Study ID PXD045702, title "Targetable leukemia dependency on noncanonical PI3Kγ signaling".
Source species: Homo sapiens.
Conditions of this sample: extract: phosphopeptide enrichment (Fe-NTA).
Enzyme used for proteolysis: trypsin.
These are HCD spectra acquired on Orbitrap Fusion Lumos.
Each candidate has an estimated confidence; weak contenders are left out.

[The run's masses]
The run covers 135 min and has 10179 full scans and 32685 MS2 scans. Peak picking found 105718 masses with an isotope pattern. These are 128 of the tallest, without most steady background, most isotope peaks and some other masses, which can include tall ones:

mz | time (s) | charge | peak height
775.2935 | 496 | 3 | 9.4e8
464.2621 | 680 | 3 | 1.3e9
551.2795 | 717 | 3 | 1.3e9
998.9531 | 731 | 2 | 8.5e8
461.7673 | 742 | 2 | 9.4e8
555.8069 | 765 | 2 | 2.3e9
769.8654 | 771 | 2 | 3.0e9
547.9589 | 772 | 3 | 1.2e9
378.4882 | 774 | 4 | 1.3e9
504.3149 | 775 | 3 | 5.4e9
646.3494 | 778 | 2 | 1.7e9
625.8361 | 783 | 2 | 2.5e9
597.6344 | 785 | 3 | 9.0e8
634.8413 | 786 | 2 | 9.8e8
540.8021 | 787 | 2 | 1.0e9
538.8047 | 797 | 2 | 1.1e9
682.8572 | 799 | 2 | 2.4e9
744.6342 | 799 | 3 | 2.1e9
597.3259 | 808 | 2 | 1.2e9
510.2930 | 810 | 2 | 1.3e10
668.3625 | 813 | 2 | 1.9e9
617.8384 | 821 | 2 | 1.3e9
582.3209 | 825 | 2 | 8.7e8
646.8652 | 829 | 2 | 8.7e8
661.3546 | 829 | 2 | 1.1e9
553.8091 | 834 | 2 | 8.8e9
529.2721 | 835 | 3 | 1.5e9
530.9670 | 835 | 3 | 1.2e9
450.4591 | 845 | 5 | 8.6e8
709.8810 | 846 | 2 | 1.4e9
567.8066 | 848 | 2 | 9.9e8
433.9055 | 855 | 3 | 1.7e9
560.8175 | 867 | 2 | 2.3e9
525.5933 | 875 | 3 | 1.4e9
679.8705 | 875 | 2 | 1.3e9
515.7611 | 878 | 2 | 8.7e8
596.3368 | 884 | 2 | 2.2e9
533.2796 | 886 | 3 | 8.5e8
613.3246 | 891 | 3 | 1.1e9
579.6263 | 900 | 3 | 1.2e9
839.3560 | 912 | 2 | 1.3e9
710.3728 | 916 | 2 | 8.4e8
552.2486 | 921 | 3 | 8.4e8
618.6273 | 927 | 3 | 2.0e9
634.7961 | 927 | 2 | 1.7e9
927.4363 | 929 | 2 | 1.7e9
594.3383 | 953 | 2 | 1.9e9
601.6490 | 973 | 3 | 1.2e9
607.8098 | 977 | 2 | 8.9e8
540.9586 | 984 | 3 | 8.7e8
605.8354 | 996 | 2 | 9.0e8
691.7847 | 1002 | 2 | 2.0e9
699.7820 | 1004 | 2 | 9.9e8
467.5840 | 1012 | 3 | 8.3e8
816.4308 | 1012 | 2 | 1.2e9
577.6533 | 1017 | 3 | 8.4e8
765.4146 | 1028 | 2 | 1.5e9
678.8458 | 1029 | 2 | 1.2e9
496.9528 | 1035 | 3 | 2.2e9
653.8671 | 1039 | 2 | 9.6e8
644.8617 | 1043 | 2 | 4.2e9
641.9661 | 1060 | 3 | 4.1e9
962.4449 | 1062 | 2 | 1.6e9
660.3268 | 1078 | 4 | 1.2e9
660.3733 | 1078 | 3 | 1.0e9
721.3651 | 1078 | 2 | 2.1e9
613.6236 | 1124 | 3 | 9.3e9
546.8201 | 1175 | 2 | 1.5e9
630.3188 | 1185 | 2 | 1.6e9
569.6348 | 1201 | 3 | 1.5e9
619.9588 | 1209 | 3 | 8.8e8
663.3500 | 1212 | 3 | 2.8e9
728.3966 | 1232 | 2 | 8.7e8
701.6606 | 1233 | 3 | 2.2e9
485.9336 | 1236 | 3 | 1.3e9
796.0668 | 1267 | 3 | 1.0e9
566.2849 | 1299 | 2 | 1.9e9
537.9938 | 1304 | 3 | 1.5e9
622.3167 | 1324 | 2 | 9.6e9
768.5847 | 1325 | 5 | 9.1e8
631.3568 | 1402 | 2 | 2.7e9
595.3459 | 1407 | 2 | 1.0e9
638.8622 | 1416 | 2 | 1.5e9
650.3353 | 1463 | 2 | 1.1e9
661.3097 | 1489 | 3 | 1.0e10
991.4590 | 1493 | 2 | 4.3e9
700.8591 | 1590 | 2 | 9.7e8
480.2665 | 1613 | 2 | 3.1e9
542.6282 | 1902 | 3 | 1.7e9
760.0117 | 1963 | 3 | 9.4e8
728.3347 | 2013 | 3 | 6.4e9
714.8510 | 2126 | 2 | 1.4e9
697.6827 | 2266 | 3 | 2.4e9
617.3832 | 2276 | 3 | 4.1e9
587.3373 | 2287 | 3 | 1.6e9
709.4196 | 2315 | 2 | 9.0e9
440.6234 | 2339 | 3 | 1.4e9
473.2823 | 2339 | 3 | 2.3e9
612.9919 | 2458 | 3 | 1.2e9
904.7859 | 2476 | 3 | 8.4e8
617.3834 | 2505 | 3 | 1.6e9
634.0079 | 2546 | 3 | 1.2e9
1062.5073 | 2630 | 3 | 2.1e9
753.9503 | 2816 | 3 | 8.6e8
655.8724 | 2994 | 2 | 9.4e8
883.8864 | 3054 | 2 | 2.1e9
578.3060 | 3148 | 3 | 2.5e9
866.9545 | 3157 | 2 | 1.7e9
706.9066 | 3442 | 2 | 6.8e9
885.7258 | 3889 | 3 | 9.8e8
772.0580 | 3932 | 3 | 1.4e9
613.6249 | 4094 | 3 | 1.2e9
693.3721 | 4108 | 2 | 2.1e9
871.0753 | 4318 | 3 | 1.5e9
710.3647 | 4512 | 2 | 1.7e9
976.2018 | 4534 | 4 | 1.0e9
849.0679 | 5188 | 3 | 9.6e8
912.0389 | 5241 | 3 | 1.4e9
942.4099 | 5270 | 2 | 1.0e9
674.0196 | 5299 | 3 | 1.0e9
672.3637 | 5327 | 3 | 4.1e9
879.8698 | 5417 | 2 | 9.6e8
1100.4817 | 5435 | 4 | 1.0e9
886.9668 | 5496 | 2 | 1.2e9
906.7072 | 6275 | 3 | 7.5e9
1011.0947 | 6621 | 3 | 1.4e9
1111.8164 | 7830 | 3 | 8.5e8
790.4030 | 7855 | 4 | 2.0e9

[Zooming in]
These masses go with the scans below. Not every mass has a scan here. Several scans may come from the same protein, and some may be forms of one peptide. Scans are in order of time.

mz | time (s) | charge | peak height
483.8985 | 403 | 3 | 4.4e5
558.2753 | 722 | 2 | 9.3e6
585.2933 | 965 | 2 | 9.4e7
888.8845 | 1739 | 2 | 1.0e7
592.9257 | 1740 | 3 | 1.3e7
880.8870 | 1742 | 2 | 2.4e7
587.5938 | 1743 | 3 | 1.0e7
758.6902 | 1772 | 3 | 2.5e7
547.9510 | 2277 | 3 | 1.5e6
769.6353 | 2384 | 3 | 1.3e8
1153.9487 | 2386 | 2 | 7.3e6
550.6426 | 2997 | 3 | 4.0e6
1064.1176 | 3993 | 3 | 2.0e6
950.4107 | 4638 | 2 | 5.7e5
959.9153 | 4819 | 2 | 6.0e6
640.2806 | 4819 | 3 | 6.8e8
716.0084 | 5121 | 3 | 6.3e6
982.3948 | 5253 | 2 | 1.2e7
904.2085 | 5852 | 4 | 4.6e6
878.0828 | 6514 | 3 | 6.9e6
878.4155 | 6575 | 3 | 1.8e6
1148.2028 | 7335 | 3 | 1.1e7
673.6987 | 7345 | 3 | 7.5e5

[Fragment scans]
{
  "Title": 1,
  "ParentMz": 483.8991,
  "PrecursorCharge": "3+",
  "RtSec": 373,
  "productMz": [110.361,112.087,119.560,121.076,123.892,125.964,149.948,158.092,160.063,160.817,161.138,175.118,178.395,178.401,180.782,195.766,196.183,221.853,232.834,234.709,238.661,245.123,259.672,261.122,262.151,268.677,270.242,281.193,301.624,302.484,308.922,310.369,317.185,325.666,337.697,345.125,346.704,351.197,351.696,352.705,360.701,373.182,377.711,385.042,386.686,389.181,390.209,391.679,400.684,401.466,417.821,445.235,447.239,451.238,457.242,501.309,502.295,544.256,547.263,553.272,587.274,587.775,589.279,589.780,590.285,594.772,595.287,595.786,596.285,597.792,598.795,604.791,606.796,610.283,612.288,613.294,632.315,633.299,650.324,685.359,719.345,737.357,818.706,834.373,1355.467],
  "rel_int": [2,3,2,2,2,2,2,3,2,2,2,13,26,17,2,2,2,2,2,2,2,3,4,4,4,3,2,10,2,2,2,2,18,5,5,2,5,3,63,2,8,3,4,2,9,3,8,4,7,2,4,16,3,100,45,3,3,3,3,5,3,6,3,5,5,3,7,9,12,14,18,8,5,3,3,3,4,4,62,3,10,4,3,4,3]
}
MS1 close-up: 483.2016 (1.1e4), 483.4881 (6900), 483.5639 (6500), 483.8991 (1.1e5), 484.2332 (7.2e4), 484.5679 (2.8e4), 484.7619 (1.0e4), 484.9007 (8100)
Candidate: [TMTpro]-GRDS[Phospho]PYQSR - 99%
Fragment assignments:
| m/z | ion |
|---|---|
| 112.087 | immonium R-NH3 |
| 158.092 | y1-NH3 |
| 175.118 | y1 |
| 245.123 | y2-NH3 |
| 259.672 | b2++ |
| 261.122 | internal PY |
| 262.151 | y2 |
| 317.185 | b3++ |
| 325.666 | y5++ |
| 351.696 | b4-H3PO4++ |
| 373.182 | y3-NH3 |
| 389.181 | internal PYQ |
| 390.209 | y3 |
| 391.679 | b4-H2O++ |
| 400.684 | b4++ |
| 451.238 | parent-H3PO4+++ |
| 501.309 | b2-NH3 |
| 553.272 | y4 |
| 594.772 | b7++ |
| 632.315 | y5-H2O |
| 633.299 | y5-NH3 |
| 650.324 | y5 |
| 719.345 | y6-H3PO4 |
| 834.373 | y7-H3PO4 |

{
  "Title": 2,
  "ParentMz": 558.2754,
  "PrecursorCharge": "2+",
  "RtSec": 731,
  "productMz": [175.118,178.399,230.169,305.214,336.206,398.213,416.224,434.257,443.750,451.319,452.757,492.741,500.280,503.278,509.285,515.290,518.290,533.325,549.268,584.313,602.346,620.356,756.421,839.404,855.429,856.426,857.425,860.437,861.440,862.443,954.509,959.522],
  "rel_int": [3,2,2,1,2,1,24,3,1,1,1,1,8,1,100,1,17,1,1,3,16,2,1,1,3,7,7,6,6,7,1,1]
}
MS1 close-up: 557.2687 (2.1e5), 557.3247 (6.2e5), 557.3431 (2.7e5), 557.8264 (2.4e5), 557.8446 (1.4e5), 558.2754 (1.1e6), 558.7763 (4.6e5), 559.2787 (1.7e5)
Candidate: [TMTpro]-EVS[Phospho]PGSR - 98%
Fragment assignments:
| m/z | ion |
|---|---|
| 175.118 | y1 |
| 305.214 | tag ion |
| 398.213 | y4-H2O |
| 416.224 | y4 |
| 434.257 | b1 |
| 509.285 | parent-H3PO4++ |
| 533.325 | b2 |
| 549.268 | parent-H2O++ |
| 584.313 | y6-H3PO4 |
| 602.346 | b3-H3PO4 |
| 756.421 | b5-H3PO4 |

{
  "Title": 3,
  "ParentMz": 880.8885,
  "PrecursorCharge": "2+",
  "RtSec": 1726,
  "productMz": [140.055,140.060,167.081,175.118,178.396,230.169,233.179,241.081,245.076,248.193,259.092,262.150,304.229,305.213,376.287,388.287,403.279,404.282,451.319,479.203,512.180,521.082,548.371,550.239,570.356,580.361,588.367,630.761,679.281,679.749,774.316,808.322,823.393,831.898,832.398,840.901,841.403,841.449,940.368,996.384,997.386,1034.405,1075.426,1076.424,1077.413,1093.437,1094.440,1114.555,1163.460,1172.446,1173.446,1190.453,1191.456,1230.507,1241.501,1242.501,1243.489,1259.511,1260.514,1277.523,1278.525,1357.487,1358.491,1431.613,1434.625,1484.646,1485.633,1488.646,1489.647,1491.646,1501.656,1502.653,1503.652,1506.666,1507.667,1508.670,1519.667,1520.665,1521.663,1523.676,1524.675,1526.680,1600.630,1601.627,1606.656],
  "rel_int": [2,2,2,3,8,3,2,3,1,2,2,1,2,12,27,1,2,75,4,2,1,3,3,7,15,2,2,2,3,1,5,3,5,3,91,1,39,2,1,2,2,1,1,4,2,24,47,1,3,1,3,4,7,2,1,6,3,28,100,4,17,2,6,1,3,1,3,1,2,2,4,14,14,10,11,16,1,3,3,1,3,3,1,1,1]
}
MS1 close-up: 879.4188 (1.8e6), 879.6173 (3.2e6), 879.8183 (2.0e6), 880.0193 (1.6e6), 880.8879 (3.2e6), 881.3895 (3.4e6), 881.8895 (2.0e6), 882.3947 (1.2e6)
Candidate: [TMTpro]-VPS[Phospho]PGMEEAGC[Carbamidomethyl]SR - 99%
Fragment assignments:
| m/z | ion |
|---|---|
| 175.118 | y1 |
| 262.150 | y2 |
| 305.213 | tag ion |
| 376.287 | a1 |
| 404.282 | b1 |
| 479.203 | y4 |
| 550.239 | y5 |
| 570.356 | b3-H3PO4 |
| 679.281 | y6 |
| 808.322 | y7 |
| 831.898 | parent-H3PO4++ |
| 996.384 | y9 |
| 1075.426 | y10-H2O |
| 1093.437 | y10 |
| 1259.511 | y12-H3PO4 |
| 1357.487 | y12 |

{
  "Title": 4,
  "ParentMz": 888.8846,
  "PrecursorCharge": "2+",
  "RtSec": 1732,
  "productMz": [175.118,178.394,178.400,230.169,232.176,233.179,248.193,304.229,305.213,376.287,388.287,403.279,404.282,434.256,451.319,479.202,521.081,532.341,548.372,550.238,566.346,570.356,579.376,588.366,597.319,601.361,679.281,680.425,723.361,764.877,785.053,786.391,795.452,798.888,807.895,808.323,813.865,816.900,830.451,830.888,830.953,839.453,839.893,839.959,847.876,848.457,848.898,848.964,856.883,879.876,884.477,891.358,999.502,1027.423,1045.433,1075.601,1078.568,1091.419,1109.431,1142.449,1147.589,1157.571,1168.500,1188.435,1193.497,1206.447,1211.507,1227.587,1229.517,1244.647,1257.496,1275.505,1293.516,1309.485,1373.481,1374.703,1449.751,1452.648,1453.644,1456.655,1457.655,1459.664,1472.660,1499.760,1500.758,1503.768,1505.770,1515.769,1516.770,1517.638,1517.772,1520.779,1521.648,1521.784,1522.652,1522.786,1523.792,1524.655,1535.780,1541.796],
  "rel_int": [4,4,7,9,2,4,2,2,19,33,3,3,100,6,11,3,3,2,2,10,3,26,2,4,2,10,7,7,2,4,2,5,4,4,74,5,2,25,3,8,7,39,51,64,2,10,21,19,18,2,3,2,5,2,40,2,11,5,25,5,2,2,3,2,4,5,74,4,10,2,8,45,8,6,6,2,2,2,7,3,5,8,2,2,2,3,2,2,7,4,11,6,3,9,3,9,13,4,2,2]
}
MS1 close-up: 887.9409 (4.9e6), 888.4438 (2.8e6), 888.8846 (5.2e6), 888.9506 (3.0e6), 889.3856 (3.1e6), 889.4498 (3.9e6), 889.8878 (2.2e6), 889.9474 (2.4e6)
Against scan 3, the neutral mass is about 15.99 Da heavier. The peaks in common include that scan's b1, y1, y4, y5, y6 and y7. Moved by the same mass: that scan's y10 to 1109.431, y12 to 1373.481.
Candidate: [TMTpro]-VPS[Phospho]PGM[Oxidation]EEAGC[Carbamidomethyl]SR - 99%
Fragment assignments:
| m/z | ion |
|---|---|
| 175.118 | y1 |
| 305.213 | tag ion |
| 376.287 | a1 |
| 404.282 | b1 |
| 479.202 | y4 |
| 550.238 | y5 |
| 570.356 | b3-H3PO4 |
| 679.281 | y6 |
| 808.323 | y7 |
| 839.893 | parent-H3PO4++ |
| 856.883 | parent-CH4SO++ |
| 879.876 | parent-H2O++ |
| 891.358 | y8-CH4SO |
| 1045.433 | y10-CH4SO |
| 1091.419 | y10-H2O |
| 1109.431 | y10 |
| 1275.505 | y12-H3PO4 |
| 1309.485 | y12-CH4SO |
| 1373.481 | y12 |

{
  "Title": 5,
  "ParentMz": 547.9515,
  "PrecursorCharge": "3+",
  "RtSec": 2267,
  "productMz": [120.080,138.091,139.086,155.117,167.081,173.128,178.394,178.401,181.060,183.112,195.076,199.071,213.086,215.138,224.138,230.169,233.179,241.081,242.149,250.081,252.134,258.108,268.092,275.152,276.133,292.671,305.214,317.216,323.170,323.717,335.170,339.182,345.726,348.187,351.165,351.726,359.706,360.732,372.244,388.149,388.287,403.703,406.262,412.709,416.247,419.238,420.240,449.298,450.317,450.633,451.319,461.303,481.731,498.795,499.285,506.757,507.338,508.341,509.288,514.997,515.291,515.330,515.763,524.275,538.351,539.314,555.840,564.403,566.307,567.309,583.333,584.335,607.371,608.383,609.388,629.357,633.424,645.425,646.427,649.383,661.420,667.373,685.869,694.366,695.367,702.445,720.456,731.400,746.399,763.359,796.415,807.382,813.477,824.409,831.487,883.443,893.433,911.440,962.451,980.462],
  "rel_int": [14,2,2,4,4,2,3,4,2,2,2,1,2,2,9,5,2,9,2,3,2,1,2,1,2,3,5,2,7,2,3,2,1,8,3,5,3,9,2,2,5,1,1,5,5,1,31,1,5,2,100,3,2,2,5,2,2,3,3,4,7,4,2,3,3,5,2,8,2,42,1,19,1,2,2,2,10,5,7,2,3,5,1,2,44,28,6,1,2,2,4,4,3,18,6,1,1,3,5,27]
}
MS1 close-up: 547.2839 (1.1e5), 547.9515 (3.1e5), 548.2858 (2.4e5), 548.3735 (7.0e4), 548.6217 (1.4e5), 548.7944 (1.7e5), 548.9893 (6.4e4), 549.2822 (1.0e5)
Candidate: [TMTpro]-DFQESS[Phospho]IK[TMTpro] - 99%
Fragment assignments:
| m/z | ion |
|---|---|
| 120.080 | immonium F |
| 258.108 | internal QE |
| 276.133 | internal FQ |
| 305.214 | tag ion |
| 317.216 | y3-H3PO4++ |
| 360.732 | y4-H3PO4++ |
| 420.240 | b1 |
| 451.319 | y1 |
| 515.291 | parent-H3PO4+++ |
| 539.314 | a2 |
| 564.403 | y2 |
| 567.309 | b2 |
| 633.424 | y3-H3PO4 |
| 667.373 | a3 |
| 695.367 | b3 |
| 720.456 | y4-H3PO4 |
| 731.400 | y3 |
| 796.415 | a4 |
| 807.382 | b4-NH3 |
| 824.409 | b4 |
| 883.443 | a5 |
| 893.433 | b5-H2O |
| 911.440 | b5 |
| 980.462 | b6-H3PO4 |

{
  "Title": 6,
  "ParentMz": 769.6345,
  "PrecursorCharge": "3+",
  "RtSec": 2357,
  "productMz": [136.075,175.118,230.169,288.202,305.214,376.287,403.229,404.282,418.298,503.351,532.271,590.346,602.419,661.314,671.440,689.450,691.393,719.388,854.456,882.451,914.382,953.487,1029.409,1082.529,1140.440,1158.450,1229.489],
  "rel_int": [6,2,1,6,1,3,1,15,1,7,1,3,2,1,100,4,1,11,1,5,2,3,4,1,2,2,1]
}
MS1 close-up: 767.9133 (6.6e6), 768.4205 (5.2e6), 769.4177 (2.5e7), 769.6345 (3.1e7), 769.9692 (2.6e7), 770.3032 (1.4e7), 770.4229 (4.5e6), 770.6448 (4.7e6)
Candidate: [TMTpro]-IGDEYAEDS[Phospho]S[Phospho]DEEDIR - 99%
Fragment assignments:
| m/z | ion |
|---|---|
| 136.075 | immonium Y |
| 175.118 | y1 |
| 288.202 | y2 |
| 305.214 | tag ion |
| 403.229 | y3 |
| 418.298 | b1 |
| 532.271 | y4 |
| 590.346 | b3 |
| 661.314 | y5 |
| 691.393 | a4 |
| 719.388 | b4 |
| 854.456 | a5 |
| 882.451 | b5 |
| 953.487 | b6 |
| 1082.529 | b7 |

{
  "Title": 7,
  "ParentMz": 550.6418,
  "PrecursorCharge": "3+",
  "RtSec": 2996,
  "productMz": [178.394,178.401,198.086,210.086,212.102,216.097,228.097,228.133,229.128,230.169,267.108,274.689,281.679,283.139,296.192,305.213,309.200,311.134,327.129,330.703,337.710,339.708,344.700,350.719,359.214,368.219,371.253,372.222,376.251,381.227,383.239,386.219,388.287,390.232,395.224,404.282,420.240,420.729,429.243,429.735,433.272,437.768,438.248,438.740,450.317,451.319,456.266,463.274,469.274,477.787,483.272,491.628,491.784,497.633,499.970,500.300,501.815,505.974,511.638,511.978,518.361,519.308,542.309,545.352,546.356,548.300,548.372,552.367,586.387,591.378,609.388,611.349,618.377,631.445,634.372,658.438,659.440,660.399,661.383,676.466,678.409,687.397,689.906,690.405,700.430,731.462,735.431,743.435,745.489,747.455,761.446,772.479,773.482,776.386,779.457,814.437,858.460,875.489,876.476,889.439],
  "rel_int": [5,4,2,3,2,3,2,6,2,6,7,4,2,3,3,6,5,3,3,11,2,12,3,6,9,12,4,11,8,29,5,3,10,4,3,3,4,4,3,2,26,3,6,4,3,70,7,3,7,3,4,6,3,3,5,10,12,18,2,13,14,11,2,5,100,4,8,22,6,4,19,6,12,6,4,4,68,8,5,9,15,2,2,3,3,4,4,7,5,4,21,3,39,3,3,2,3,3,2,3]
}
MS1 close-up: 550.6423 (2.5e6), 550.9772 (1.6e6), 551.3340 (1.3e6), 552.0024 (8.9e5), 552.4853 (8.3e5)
Candidate: [TMTpro]-AGLLNTS[Phospho]GTK[TMTpro] - 99%
Fragment assignments:
| m/z | ion |
|---|---|
| 198.086 | internal NT-H2O |
| 216.097 | internal NT |
| 228.133 | internal LN |
| 296.192 | y3-H2O++ |
| 305.213 | tag ion |
| 339.708 | y4-H3PO4++ |
| 376.251 | b1 |
| 390.232 | y5-H3PO4++ |
| 433.272 | b2 |
| 451.319 | y1 |
| 518.361 | a3 |
| 546.356 | b3 |
| 552.367 | y2 |
| 591.378 | y3-H2O |
| 609.388 | y3 |
| 631.445 | a4 |
| 659.440 | b4 |
| 678.409 | y4-H3PO4 |
| 745.489 | a5 |
| 773.482 | b5 |
| 776.386 | y4 |
| 779.457 | y5-H3PO4 |

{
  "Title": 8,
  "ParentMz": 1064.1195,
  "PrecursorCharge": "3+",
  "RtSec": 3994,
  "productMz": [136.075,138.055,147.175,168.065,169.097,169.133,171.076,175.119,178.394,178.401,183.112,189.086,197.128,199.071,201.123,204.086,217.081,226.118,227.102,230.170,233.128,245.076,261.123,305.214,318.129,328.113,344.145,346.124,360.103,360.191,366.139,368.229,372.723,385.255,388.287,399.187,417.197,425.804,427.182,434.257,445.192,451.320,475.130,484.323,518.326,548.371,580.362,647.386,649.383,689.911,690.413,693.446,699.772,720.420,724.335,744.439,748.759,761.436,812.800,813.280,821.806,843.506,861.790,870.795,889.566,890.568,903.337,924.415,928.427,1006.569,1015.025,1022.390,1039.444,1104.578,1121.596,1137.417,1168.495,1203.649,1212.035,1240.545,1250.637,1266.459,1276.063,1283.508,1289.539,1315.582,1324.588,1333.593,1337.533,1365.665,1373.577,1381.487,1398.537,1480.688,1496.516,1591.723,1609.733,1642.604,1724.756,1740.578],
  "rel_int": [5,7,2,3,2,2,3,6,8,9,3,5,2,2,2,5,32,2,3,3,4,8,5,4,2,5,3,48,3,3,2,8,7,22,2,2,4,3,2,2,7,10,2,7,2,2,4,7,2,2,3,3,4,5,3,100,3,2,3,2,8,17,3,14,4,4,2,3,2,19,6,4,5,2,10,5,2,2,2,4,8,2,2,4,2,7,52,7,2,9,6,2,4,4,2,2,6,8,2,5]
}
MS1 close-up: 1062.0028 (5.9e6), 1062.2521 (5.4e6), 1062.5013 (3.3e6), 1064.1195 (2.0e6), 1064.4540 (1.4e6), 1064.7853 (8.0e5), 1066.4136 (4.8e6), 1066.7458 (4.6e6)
Candidate: unassigned

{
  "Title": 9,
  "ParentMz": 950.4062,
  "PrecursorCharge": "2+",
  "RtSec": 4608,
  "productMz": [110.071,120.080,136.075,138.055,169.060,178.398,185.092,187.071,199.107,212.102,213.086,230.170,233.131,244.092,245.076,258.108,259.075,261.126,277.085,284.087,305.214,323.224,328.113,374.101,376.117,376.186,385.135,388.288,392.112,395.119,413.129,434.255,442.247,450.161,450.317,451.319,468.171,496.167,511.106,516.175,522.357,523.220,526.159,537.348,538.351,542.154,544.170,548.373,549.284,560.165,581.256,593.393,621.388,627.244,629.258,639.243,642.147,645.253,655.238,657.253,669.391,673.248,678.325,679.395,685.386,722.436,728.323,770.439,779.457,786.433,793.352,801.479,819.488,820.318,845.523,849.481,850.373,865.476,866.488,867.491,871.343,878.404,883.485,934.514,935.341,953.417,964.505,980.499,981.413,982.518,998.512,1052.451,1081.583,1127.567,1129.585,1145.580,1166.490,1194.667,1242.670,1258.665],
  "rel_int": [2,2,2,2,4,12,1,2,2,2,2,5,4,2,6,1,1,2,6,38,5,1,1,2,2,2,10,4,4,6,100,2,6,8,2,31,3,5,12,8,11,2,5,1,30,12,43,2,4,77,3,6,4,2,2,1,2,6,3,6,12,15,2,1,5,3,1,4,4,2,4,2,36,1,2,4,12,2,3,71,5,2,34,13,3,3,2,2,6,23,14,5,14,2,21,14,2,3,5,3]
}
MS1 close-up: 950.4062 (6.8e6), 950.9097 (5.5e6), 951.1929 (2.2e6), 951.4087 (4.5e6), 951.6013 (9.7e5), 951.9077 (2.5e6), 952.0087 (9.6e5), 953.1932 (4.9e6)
Candidate: [Acetyl]-S[Phospho]GDEM[Oxidation]IFDPTMSK[TMTpro] - 90%; else [Acetyl]-S[Phospho]GDEMIFDPTM[Oxidation]SK[TMTpro] - 5%
These differ only in where the modification sits.
Fragment assignments (best match):
| m/z | ion |
|---|---|
| 120.080 | immonium F |
| 169.060 | b2-H3PO4 |
| 185.092 | internal DP-CO |
| 199.107 | internal PT |
| 213.086 | internal DP |
| 233.131 | internal M[Oxidation]I-CO |
| 245.076 | internal DE |
| 259.075 | internal EM[Oxidation]-H2O |
| 261.126 | internal M[Oxidation]I |
| 277.085 | internal EM[Oxidation] |
| 284.087 | b3-H3PO4 |
| 305.214 | tag ion |
| 374.101 | internal DEM[Oxidation]-H2O |
| 376.186 | internal IFD |
| 392.112 | internal DEM[Oxidation] |
| 413.129 | b4-H3PO4 |
| 451.319 | y1 |
| 511.106 | b4 |
| 523.220 | internal M[Oxidation]IFD |
| 538.351 | y2 |
| 560.165 | b5-H3PO4 |
| 669.391 | y3 |
| 673.248 | b6-H3PO4 |
| 770.439 | y4 |
| 820.318 | b7-H3PO4 |
| 849.481 | y5-H2O |
| 867.491 | y5 |
| 935.341 | b8-H3PO4 |
| 964.505 | y6-H2O |
| 982.518 | y6 |
| 1129.585 | y7 |
| 1242.670 | y8 |

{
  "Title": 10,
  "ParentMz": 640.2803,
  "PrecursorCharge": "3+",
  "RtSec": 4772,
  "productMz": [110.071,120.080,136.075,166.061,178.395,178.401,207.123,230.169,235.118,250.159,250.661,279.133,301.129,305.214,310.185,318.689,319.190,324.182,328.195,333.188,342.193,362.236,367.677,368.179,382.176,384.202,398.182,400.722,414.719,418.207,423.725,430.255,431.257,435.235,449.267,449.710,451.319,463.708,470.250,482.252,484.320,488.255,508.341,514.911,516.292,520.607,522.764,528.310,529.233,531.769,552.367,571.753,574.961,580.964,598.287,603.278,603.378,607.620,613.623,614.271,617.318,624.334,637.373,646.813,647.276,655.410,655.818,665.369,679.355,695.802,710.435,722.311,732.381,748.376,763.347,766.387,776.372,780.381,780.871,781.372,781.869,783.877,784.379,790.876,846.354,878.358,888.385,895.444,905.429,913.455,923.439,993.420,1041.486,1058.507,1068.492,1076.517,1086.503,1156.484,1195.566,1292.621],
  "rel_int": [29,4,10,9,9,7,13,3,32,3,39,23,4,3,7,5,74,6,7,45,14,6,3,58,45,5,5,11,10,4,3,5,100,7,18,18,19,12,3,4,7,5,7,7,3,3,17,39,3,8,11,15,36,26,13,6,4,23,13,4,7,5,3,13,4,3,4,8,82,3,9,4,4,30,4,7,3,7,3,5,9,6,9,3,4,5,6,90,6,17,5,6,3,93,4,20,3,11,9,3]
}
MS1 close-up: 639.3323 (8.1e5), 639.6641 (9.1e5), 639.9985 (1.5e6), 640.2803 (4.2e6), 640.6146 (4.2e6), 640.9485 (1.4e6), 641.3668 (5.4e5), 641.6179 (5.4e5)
Candidate: [TMTpro]-GS[Phospho]PHYFS[Phospho]PFRPY - 99%
Fragment assignments:
| m/z | ion |
|---|---|
| 110.071 | immonium H |
| 120.080 | immonium F |
| 136.075 | immonium Y |
| 207.123 | internal PH-CO |
| 235.118 | internal PH |
| 279.133 | y2 |
| 301.129 | internal HY |
| 305.214 | tag ion |
| 333.188 | b4-H3PO4++ |
| 362.236 | b1 |
| 382.176 | b4++ |
| 398.182 | internal PHY |
| 414.719 | b5-H3PO4++ |
| 418.207 | y3-NH3 |
| 431.257 | b2-H3PO4 |
| 435.235 | y3 |
| 463.708 | b5++ |
| 488.255 | b6-H3PO4++ |
| 528.310 | b3-H3PO4 |
| 529.233 | b2 |
| 571.753 | b7-H3PO4++ |
| 598.287 | a3 |
| 607.620 | parent-H3PO4+++ |
| 646.813 | y10-H3PO4++ |
| 647.276 | y9++ |
| 665.369 | b4-H3PO4 |
| 679.355 | y5 |
| 695.802 | y10++ |
| 748.376 | y6-H3PO4 |
| 763.347 | b4 |
| 846.354 | y6 |
| 895.444 | y7-H3PO4 |
| 993.420 | y7 |
| 1058.507 | y8-H3PO4 |
| 1156.484 | y8 |
| 1195.566 | y9-H3PO4 |
| 1292.621 | y10-H3PO4 |

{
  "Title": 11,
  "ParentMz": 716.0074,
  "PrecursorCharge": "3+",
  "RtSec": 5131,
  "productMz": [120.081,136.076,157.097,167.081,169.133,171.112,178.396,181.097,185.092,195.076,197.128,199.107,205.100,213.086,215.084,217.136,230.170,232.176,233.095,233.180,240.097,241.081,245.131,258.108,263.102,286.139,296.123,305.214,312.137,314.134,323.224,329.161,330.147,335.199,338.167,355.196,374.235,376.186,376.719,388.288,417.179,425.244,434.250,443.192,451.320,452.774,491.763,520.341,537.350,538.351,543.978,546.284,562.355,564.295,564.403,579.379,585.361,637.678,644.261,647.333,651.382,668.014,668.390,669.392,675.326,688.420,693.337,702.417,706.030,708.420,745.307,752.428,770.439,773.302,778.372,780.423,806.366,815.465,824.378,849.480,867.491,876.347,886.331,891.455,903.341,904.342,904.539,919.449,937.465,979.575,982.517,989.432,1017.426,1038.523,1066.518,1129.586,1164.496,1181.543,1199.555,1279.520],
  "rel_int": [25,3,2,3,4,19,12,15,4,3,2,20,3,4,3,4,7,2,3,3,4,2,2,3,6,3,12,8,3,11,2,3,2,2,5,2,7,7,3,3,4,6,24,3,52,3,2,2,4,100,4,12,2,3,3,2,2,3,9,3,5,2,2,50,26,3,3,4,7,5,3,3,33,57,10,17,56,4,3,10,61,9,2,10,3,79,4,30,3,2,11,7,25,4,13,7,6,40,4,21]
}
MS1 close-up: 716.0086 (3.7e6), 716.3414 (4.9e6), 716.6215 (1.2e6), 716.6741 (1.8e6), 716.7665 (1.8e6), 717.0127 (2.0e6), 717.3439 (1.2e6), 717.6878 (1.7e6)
Relative to scan 9, the neutral mass is about 246.20 Da heavier. Recurring here: scan 9's y1, y2, y3, y4, y5, y6 and y7.
Candidate: [TMTpro]-S[Phospho]GDEMIFDPTMSK[TMTpro] - 99%
Fragment assignments:
| m/z | ion |
|---|---|
| 120.081 | immonium F |
| 171.112 | internal PT-CO |
| 181.097 | internal PT-H2O |
| 185.092 | internal DP-CO |
| 199.107 | internal PT |
| 205.100 | internal TM-CO |
| 213.086 | internal DP |
| 215.084 | internal TM-H2O |
| 217.136 | internal MI-CO |
| 233.095 | internal TM |
| 245.131 | internal MI |
| 263.102 | internal FD |
| 296.123 | internal DPT-H2O |
| 305.214 | tag ion |
| 312.137 | internal PTM-H2O |
| 314.134 | internal DPT |
| 330.147 | internal PTM |
| 335.199 | y3++ |
| 376.186 | internal IFD |
| 376.719 | y4-H2O++ |
| 417.179 | internal PTMS |
| 425.244 | y5-H2O++ |
| 434.250 | y5++ |
| 451.320 | y1 |
| 491.763 | y6++ |
| 520.341 | y2-H2O |
| 538.351 | y2 |
| 546.284 | b3-H3PO4 |
| 644.261 | b3 |
| 651.382 | y3-H2O |
| 669.392 | y3 |
| 675.326 | b4-H3PO4 |
| 745.307 | a4 |
| 752.428 | y4-H2O |
| 770.439 | y4 |
| 773.302 | b4 |
| 806.366 | b5-H3PO4 |
| 849.480 | y5-H2O |
| 867.491 | y5 |
| 876.347 | a5 |
| 886.331 | b5-H2O |
| 904.342 | b5 |
| 919.449 | b6-H3PO4 |
| 982.517 | y6 |
| 989.432 | a6 |
| 1017.426 | b6 |
| 1066.518 | b7-H3PO4 |
| 1129.586 | y7 |
| 1164.496 | b7 |
| 1181.543 | b8-H3PO4 |
| 1279.520 | b8 |

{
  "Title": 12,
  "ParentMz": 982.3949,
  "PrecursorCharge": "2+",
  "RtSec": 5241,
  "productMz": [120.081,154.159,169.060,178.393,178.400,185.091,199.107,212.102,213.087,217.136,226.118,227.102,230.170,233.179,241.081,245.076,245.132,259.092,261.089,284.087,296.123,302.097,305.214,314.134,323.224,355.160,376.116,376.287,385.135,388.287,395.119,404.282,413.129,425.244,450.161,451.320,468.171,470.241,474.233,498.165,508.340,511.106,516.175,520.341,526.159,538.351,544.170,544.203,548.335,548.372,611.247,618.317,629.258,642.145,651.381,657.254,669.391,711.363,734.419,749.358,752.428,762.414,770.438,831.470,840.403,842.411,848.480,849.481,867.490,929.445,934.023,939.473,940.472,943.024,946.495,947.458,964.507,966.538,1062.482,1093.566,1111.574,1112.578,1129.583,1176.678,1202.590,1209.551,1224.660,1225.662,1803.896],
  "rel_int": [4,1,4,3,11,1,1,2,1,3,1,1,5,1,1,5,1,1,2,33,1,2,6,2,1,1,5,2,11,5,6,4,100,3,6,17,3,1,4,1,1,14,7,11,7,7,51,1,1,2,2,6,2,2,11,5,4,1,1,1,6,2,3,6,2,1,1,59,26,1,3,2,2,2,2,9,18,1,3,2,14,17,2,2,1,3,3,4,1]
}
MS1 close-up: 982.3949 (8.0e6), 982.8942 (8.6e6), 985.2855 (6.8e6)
Candidate: [Acetyl]-S[Phospho]GDEMIFDPTMS[Phospho]K[TMTpro] - 95%
Fragment assignments:
| m/z | ion |
|---|---|
| 120.081 | immonium F |
| 169.060 | b2-H3PO4 |
| 185.091 | internal DP-CO |
| 199.107 | internal PT |
| 213.087 | internal DP |
| 217.136 | internal MI-CO |
| 245.076 | internal DE |
| 245.132 | internal MI |
| 261.089 | internal EM |
| 284.087 | b3-H3PO4 |
| 296.123 | internal DPT-H2O |
| 302.097 | internal GDE |
| 305.214 | tag ion |
| 314.134 | internal DPT |
| 376.116 | internal DEM |
| 413.129 | b4-H3PO4 |
| 451.320 | y1 |
| 511.106 | b4 |
| 520.341 | y2-H3PO4 |
| 544.170 | b5-H3PO4 |
| 618.317 | y2 |
| 642.145 | b5 |
| 651.381 | y3-H3PO4 |
| 657.254 | b6-H3PO4 |
| 749.358 | y3 |
| 752.428 | y4-H3PO4 |
| 849.481 | y5-H3PO4 |
| 929.445 | y5-H2O |
| 947.458 | y5 |
| 964.507 | y6-H3PO4 |
| 1062.482 | y6 |
| 1111.574 | y7-H3PO4 |
| 1112.578 | y7-H3PO4 M+1 |
| 1209.551 | y7 |
| 1224.660 | y8-H3PO4 |
| 1225.662 | y8-H3PO4 M+1 |

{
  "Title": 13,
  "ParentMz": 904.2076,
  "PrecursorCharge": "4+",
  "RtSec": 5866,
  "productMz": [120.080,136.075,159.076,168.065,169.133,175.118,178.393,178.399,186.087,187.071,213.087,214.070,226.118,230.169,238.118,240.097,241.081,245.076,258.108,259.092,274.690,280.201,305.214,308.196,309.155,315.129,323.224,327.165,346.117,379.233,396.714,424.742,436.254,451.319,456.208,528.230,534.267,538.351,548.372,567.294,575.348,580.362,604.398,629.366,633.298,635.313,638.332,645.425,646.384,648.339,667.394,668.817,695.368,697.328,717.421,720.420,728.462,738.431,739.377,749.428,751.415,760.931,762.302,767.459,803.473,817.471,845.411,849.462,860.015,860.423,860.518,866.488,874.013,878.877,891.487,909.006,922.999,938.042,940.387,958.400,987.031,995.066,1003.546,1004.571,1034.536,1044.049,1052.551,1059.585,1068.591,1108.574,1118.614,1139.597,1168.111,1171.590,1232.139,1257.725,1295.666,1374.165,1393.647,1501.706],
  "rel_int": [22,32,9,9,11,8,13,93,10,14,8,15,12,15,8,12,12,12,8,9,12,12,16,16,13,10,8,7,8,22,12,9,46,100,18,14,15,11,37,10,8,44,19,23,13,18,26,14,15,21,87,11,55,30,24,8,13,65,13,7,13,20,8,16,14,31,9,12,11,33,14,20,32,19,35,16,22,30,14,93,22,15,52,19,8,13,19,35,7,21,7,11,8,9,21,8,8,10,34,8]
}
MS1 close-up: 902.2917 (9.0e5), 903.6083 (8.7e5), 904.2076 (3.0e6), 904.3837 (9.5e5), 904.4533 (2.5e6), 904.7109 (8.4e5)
Candidate: [TMTpro]-GFGEPVLPRPPS[Phospho]LIQNEC[Carbamidomethyl]GQGEQASEK[TMTpro] isolated at M+1 - 99%
Fragment assignments:
| m/z | ion |
|---|---|
| 120.080 | immonium F |
| 159.076 | internal AS |
| 186.087 | internal GQ |
| 187.071 | internal GE |
| 240.097 | internal EQ-H2O |
| 258.108 | internal EQ |
| 305.214 | tag ion |
| 315.129 | internal QGE |
| 346.117 | internal C[Carbamidomethyl]GQ |
| 424.742 | y5-H2O++ |
| 451.319 | y1 |
| 580.362 | y2 |
| 629.366 | b9++ |
| 667.394 | y3 |
| 695.368 | b4 |
| 720.420 | y4-H2O |
| 738.431 | y4 |
| 760.931 | b12-H3PO4++ |
| 817.471 | b13-H3PO4++ |
| 849.462 | y5-NH3 |
| 866.488 | y5 |
| 874.013 | b14-H3PO4++ |
| 891.487 | b6 |
| 922.999 | b14++ |
| 938.042 | b15-H3PO4++ |
| 987.031 | b15++ |
| 995.066 | b16-H3PO4++ |
| 1004.571 | b7 |
| 1034.536 | y7-H2O |
| 1044.049 | b16++ |
| 1052.551 | y7 |
| 1059.585 | b17-H3PO4++ |
| 1108.574 | b17++ |
| 1139.597 | b18-H3PO4++ |
| 1168.111 | b19-H3PO4++ |
| 1232.139 | b20-H3PO4++ |
| 1257.725 | b9 |
| 1374.165 | b22++ |

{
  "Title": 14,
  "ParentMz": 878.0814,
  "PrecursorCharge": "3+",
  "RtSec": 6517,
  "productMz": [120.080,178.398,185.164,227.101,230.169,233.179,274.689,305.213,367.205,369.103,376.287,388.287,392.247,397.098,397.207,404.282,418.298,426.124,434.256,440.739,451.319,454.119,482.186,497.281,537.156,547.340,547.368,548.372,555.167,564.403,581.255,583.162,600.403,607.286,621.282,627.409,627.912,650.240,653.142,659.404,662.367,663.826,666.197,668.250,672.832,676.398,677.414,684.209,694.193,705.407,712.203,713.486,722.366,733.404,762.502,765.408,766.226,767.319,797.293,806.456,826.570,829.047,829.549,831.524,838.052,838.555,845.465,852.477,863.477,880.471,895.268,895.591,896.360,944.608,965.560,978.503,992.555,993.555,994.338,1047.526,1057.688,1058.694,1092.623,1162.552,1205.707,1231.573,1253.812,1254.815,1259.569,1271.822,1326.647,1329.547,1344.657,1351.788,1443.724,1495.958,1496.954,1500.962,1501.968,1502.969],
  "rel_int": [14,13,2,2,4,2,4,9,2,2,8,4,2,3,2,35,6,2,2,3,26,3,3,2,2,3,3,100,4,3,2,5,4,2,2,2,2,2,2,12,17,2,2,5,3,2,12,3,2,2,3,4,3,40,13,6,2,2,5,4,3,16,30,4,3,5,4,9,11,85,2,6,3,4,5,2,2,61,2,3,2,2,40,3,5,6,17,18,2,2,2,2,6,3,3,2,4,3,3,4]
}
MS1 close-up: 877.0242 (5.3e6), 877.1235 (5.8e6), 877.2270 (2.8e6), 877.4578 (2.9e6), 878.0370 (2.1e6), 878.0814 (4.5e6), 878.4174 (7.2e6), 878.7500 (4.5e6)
Candidate: [TMTpro]-LEDAFIVIS[Phospho]DS[Phospho]DGEEPK[TMTpro] - 99%
Fragment assignments:
| m/z | ion |
|---|---|
| 120.080 | immonium F |
| 227.101 | internal EP |
| 274.689 | y2++ |
| 305.213 | tag ion |
| 418.298 | b1 |
| 451.319 | y1 |
| 547.340 | b2 |
| 548.372 | y2 |
| 659.404 | y3-H2O |
| 662.367 | b3 |
| 677.414 | y3 |
| 705.407 | a4 |
| 733.404 | b4 |
| 806.456 | y4 |
| 845.465 | y5-H2O |
| 852.477 | a5 |
| 863.477 | y5 |
| 880.471 | b5 |
| 965.560 | a6 |
| 978.503 | y6 |
| 993.555 | b6 |
| 1047.526 | y7-H3PO4 |
| 1092.623 | b7 |
| 1162.552 | y8-H3PO4 |
| 1205.707 | b8 |
| 1329.547 | y9-H3PO4 |

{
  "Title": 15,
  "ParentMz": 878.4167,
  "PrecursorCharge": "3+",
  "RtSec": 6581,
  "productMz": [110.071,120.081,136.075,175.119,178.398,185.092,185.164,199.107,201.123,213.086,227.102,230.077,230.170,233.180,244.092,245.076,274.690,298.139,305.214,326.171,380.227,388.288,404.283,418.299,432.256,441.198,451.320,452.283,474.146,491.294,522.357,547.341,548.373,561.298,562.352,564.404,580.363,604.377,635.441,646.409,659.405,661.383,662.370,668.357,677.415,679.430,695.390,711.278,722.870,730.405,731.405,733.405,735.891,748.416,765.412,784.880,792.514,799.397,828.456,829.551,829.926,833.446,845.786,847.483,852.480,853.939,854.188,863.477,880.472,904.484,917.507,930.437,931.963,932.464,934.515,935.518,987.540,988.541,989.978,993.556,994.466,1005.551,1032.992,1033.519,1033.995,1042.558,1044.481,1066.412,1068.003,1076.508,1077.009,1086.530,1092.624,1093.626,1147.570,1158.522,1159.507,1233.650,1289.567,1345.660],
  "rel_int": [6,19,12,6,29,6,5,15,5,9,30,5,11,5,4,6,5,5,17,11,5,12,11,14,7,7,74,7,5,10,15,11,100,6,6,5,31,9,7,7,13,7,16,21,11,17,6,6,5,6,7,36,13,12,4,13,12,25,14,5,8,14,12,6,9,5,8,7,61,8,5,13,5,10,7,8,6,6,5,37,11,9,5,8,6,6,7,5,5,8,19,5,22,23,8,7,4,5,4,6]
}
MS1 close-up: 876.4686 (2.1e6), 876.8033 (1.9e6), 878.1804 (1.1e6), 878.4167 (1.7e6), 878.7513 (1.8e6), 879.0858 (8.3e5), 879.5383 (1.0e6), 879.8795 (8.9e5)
Candidate: [TMTpro]-LEDAFIVIS[Phospho]DS[Phospho]DGEEPK[TMTpro] isolated at M+1 - 99%
Fragment assignments:
| m/z | ion |
|---|---|
| 120.081 | immonium F |
| 274.690 | y2++ |
| 305.214 | tag ion |
| 418.299 | b1 |
| 451.320 | y1 |
| 547.341 | b2 |
| 548.373 | y2 |
| 659.405 | y3-H2O |
| 662.370 | b3 |
| 677.415 | y3 |
| 733.405 | b4 |
| 852.480 | a5 |
| 863.477 | y5 |
| 880.472 | b5 |
| 993.556 | b6 |
| 994.466 | y15-H3PO4++ |
| 1092.624 | b7 |
| 1093.626 | b7 M+1 |

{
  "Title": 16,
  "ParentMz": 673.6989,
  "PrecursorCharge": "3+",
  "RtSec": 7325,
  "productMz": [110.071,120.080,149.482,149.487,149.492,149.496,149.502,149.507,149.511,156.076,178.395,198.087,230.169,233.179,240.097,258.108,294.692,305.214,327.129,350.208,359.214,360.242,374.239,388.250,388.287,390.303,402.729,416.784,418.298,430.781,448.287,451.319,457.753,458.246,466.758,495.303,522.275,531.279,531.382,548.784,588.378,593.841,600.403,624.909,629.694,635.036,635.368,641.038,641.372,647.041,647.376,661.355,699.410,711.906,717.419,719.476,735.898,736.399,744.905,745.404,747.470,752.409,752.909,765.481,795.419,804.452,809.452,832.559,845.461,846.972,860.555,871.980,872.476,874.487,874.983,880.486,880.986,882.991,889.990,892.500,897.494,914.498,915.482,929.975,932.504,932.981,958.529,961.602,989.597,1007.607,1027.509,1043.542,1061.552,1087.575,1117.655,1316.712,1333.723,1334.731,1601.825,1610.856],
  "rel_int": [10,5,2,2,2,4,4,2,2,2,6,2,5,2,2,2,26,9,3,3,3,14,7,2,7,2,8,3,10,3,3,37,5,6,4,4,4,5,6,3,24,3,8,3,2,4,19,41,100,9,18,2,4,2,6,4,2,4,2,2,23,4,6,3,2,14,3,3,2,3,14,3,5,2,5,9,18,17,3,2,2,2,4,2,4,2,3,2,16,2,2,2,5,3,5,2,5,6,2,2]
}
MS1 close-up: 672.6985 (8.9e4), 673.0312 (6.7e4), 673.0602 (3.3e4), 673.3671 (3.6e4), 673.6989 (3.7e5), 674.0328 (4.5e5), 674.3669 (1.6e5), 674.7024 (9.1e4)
Candidate: [TMTpro]-LLS[Phospho]FLEQSEHK[TMTpro] - 99%
Fragment assignments:
| m/z | ion |
|---|---|
| 110.071 | immonium H |
| 120.080 | immonium F |
| 240.097 | internal EQ-H2O |
| 258.108 | internal EQ |
| 294.692 | y2++ |
| 305.214 | tag ion |
| 350.208 | y3-H2O++ |
| 359.214 | y3++ |
| 390.303 | a1 |
| 402.729 | y4++ |
| 418.298 | b1 |
| 451.319 | y1 |
| 457.753 | y5-H2O++ |
| 458.246 | y5-NH3++ |
| 466.758 | y5++ |
| 522.275 | y6-H2O++ |
| 531.279 | y6++ |
| 531.382 | b2 |
| 588.378 | y2 |
| 600.403 | b3-H3PO4 |
| 641.038 | parent-H3PO4+++ |
| 661.355 | y8++ |
| 699.410 | y3-H2O |
| 717.419 | y3 |
| 735.898 | b10-H3PO4++ |
| 747.470 | b4-H3PO4 |
| 752.409 | y10-H3PO4++ |
| 752.909 | y10-H3PO4++ M+1 |
| 804.452 | y4 |
| 860.555 | b5-H3PO4 |
| 914.498 | y5-H2O |
| 915.482 | y5-NH3 |
| 932.504 | y5 |
| 958.529 | b5 |
| 989.597 | b6-H3PO4 |
| 1043.542 | y6-H2O |
| 1061.552 | y6 |
| 1087.575 | b6 |
| 1117.655 | b7-H3PO4 |
| 1333.723 | b9-H3PO4 |
| 1334.731 | b9-H3PO4 M+1 |

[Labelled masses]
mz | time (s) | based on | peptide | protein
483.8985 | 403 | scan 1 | [TMTpro]-GRDS[Phospho]PYQSR | SRSF9
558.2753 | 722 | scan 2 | [TMTpro]-EVS[Phospho]PGSR | UIMC1 (or a close relative)
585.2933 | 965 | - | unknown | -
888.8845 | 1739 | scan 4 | [TMTpro]-VPS[Phospho]PGM[Oxidation]EEAGC[Carbamidomethyl]SR | UIMC1
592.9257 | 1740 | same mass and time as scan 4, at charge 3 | [TMTpro]-VPS[Phospho]PGM[Oxidation]EEAGC[Carbamidomethyl]SR | UIMC1
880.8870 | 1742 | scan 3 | [TMTpro]-VPS[Phospho]PGMEEAGC[Carbamidomethyl]SR | UIMC1
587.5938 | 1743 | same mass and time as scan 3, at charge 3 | [TMTpro]-VPS[Phospho]PGMEEAGC[Carbamidomethyl]SR | UIMC1
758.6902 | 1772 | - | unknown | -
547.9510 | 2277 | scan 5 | [TMTpro]-DFQESS[Phospho]IK[TMTpro] | UIMC1
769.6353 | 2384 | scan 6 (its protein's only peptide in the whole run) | [TMTpro]-IGDEYAEDS[Phospho]S[Phospho]DEEDIR | BOP1 (rests on one peptide)
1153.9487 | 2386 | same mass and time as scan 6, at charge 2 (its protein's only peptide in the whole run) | [TMTpro]-IGDEYAEDS[Phospho]S[Phospho]DEEDIR | BOP1 (rests on one peptide)
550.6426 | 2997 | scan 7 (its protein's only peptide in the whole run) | [TMTpro]-AGLLNTS[Phospho]GTK[TMTpro] | VAC14 (rests on one peptide)
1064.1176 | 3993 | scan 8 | unknown | -
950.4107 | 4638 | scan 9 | [Acetyl]-S[Phospho]GDEM[Oxidation]IFDPTMSK[TMTpro] (site uncertain) | EIF2S2
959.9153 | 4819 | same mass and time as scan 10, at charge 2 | [TMTpro]-GS[Phospho]PHYFS[Phospho]PFRPY | SRSF9
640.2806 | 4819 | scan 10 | [TMTpro]-GS[Phospho]PHYFS[Phospho]PFRPY | SRSF9
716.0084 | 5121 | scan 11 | [TMTpro]-S[Phospho]GDEMIFDPTMSK[TMTpro] | EIF2S2
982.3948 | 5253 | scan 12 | [Acetyl]-S[Phospho]GDEMIFDPTMS[Phospho]K[TMTpro] | EIF2S2
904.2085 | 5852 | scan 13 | [TMTpro]-GFGEPVLPRPPS[Phospho]LIQNEC[Carbamidomethyl]GQGEQASEK[TMTpro] isolated at M+1 | UIMC1
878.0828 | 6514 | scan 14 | [TMTpro]-LEDAFIVIS[Phospho]DS[Phospho]DGEEPK[TMTpro] | UIMC1
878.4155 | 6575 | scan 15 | [TMTpro]-LEDAFIVIS[Phospho]DS[Phospho]DGEEPK[TMTpro] isolated at M+1 | UIMC1
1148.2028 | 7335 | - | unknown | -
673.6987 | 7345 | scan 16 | [TMTpro]-LLS[Phospho]FLEQSEHK[TMTpro] | UIMC1

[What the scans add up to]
- Scans 1 and 10: 2 peptides of Serine/arginine-rich splicing factor 9 (SRSF9, Q13242). These scans cover residues 201-221 of its 221 residues.
- Scans 2, 3, 4, 5, 13, 14, 15 and 16: 6 peptides of BRCA1-A complex subunit RAP80 (UIMC1, Q96RL1). These scans cover residues 36-52, 319-345, 375-382, 461-467, 625-635 and 651-663 of its 719 residues. 1 of the peptides could also come from a close relative.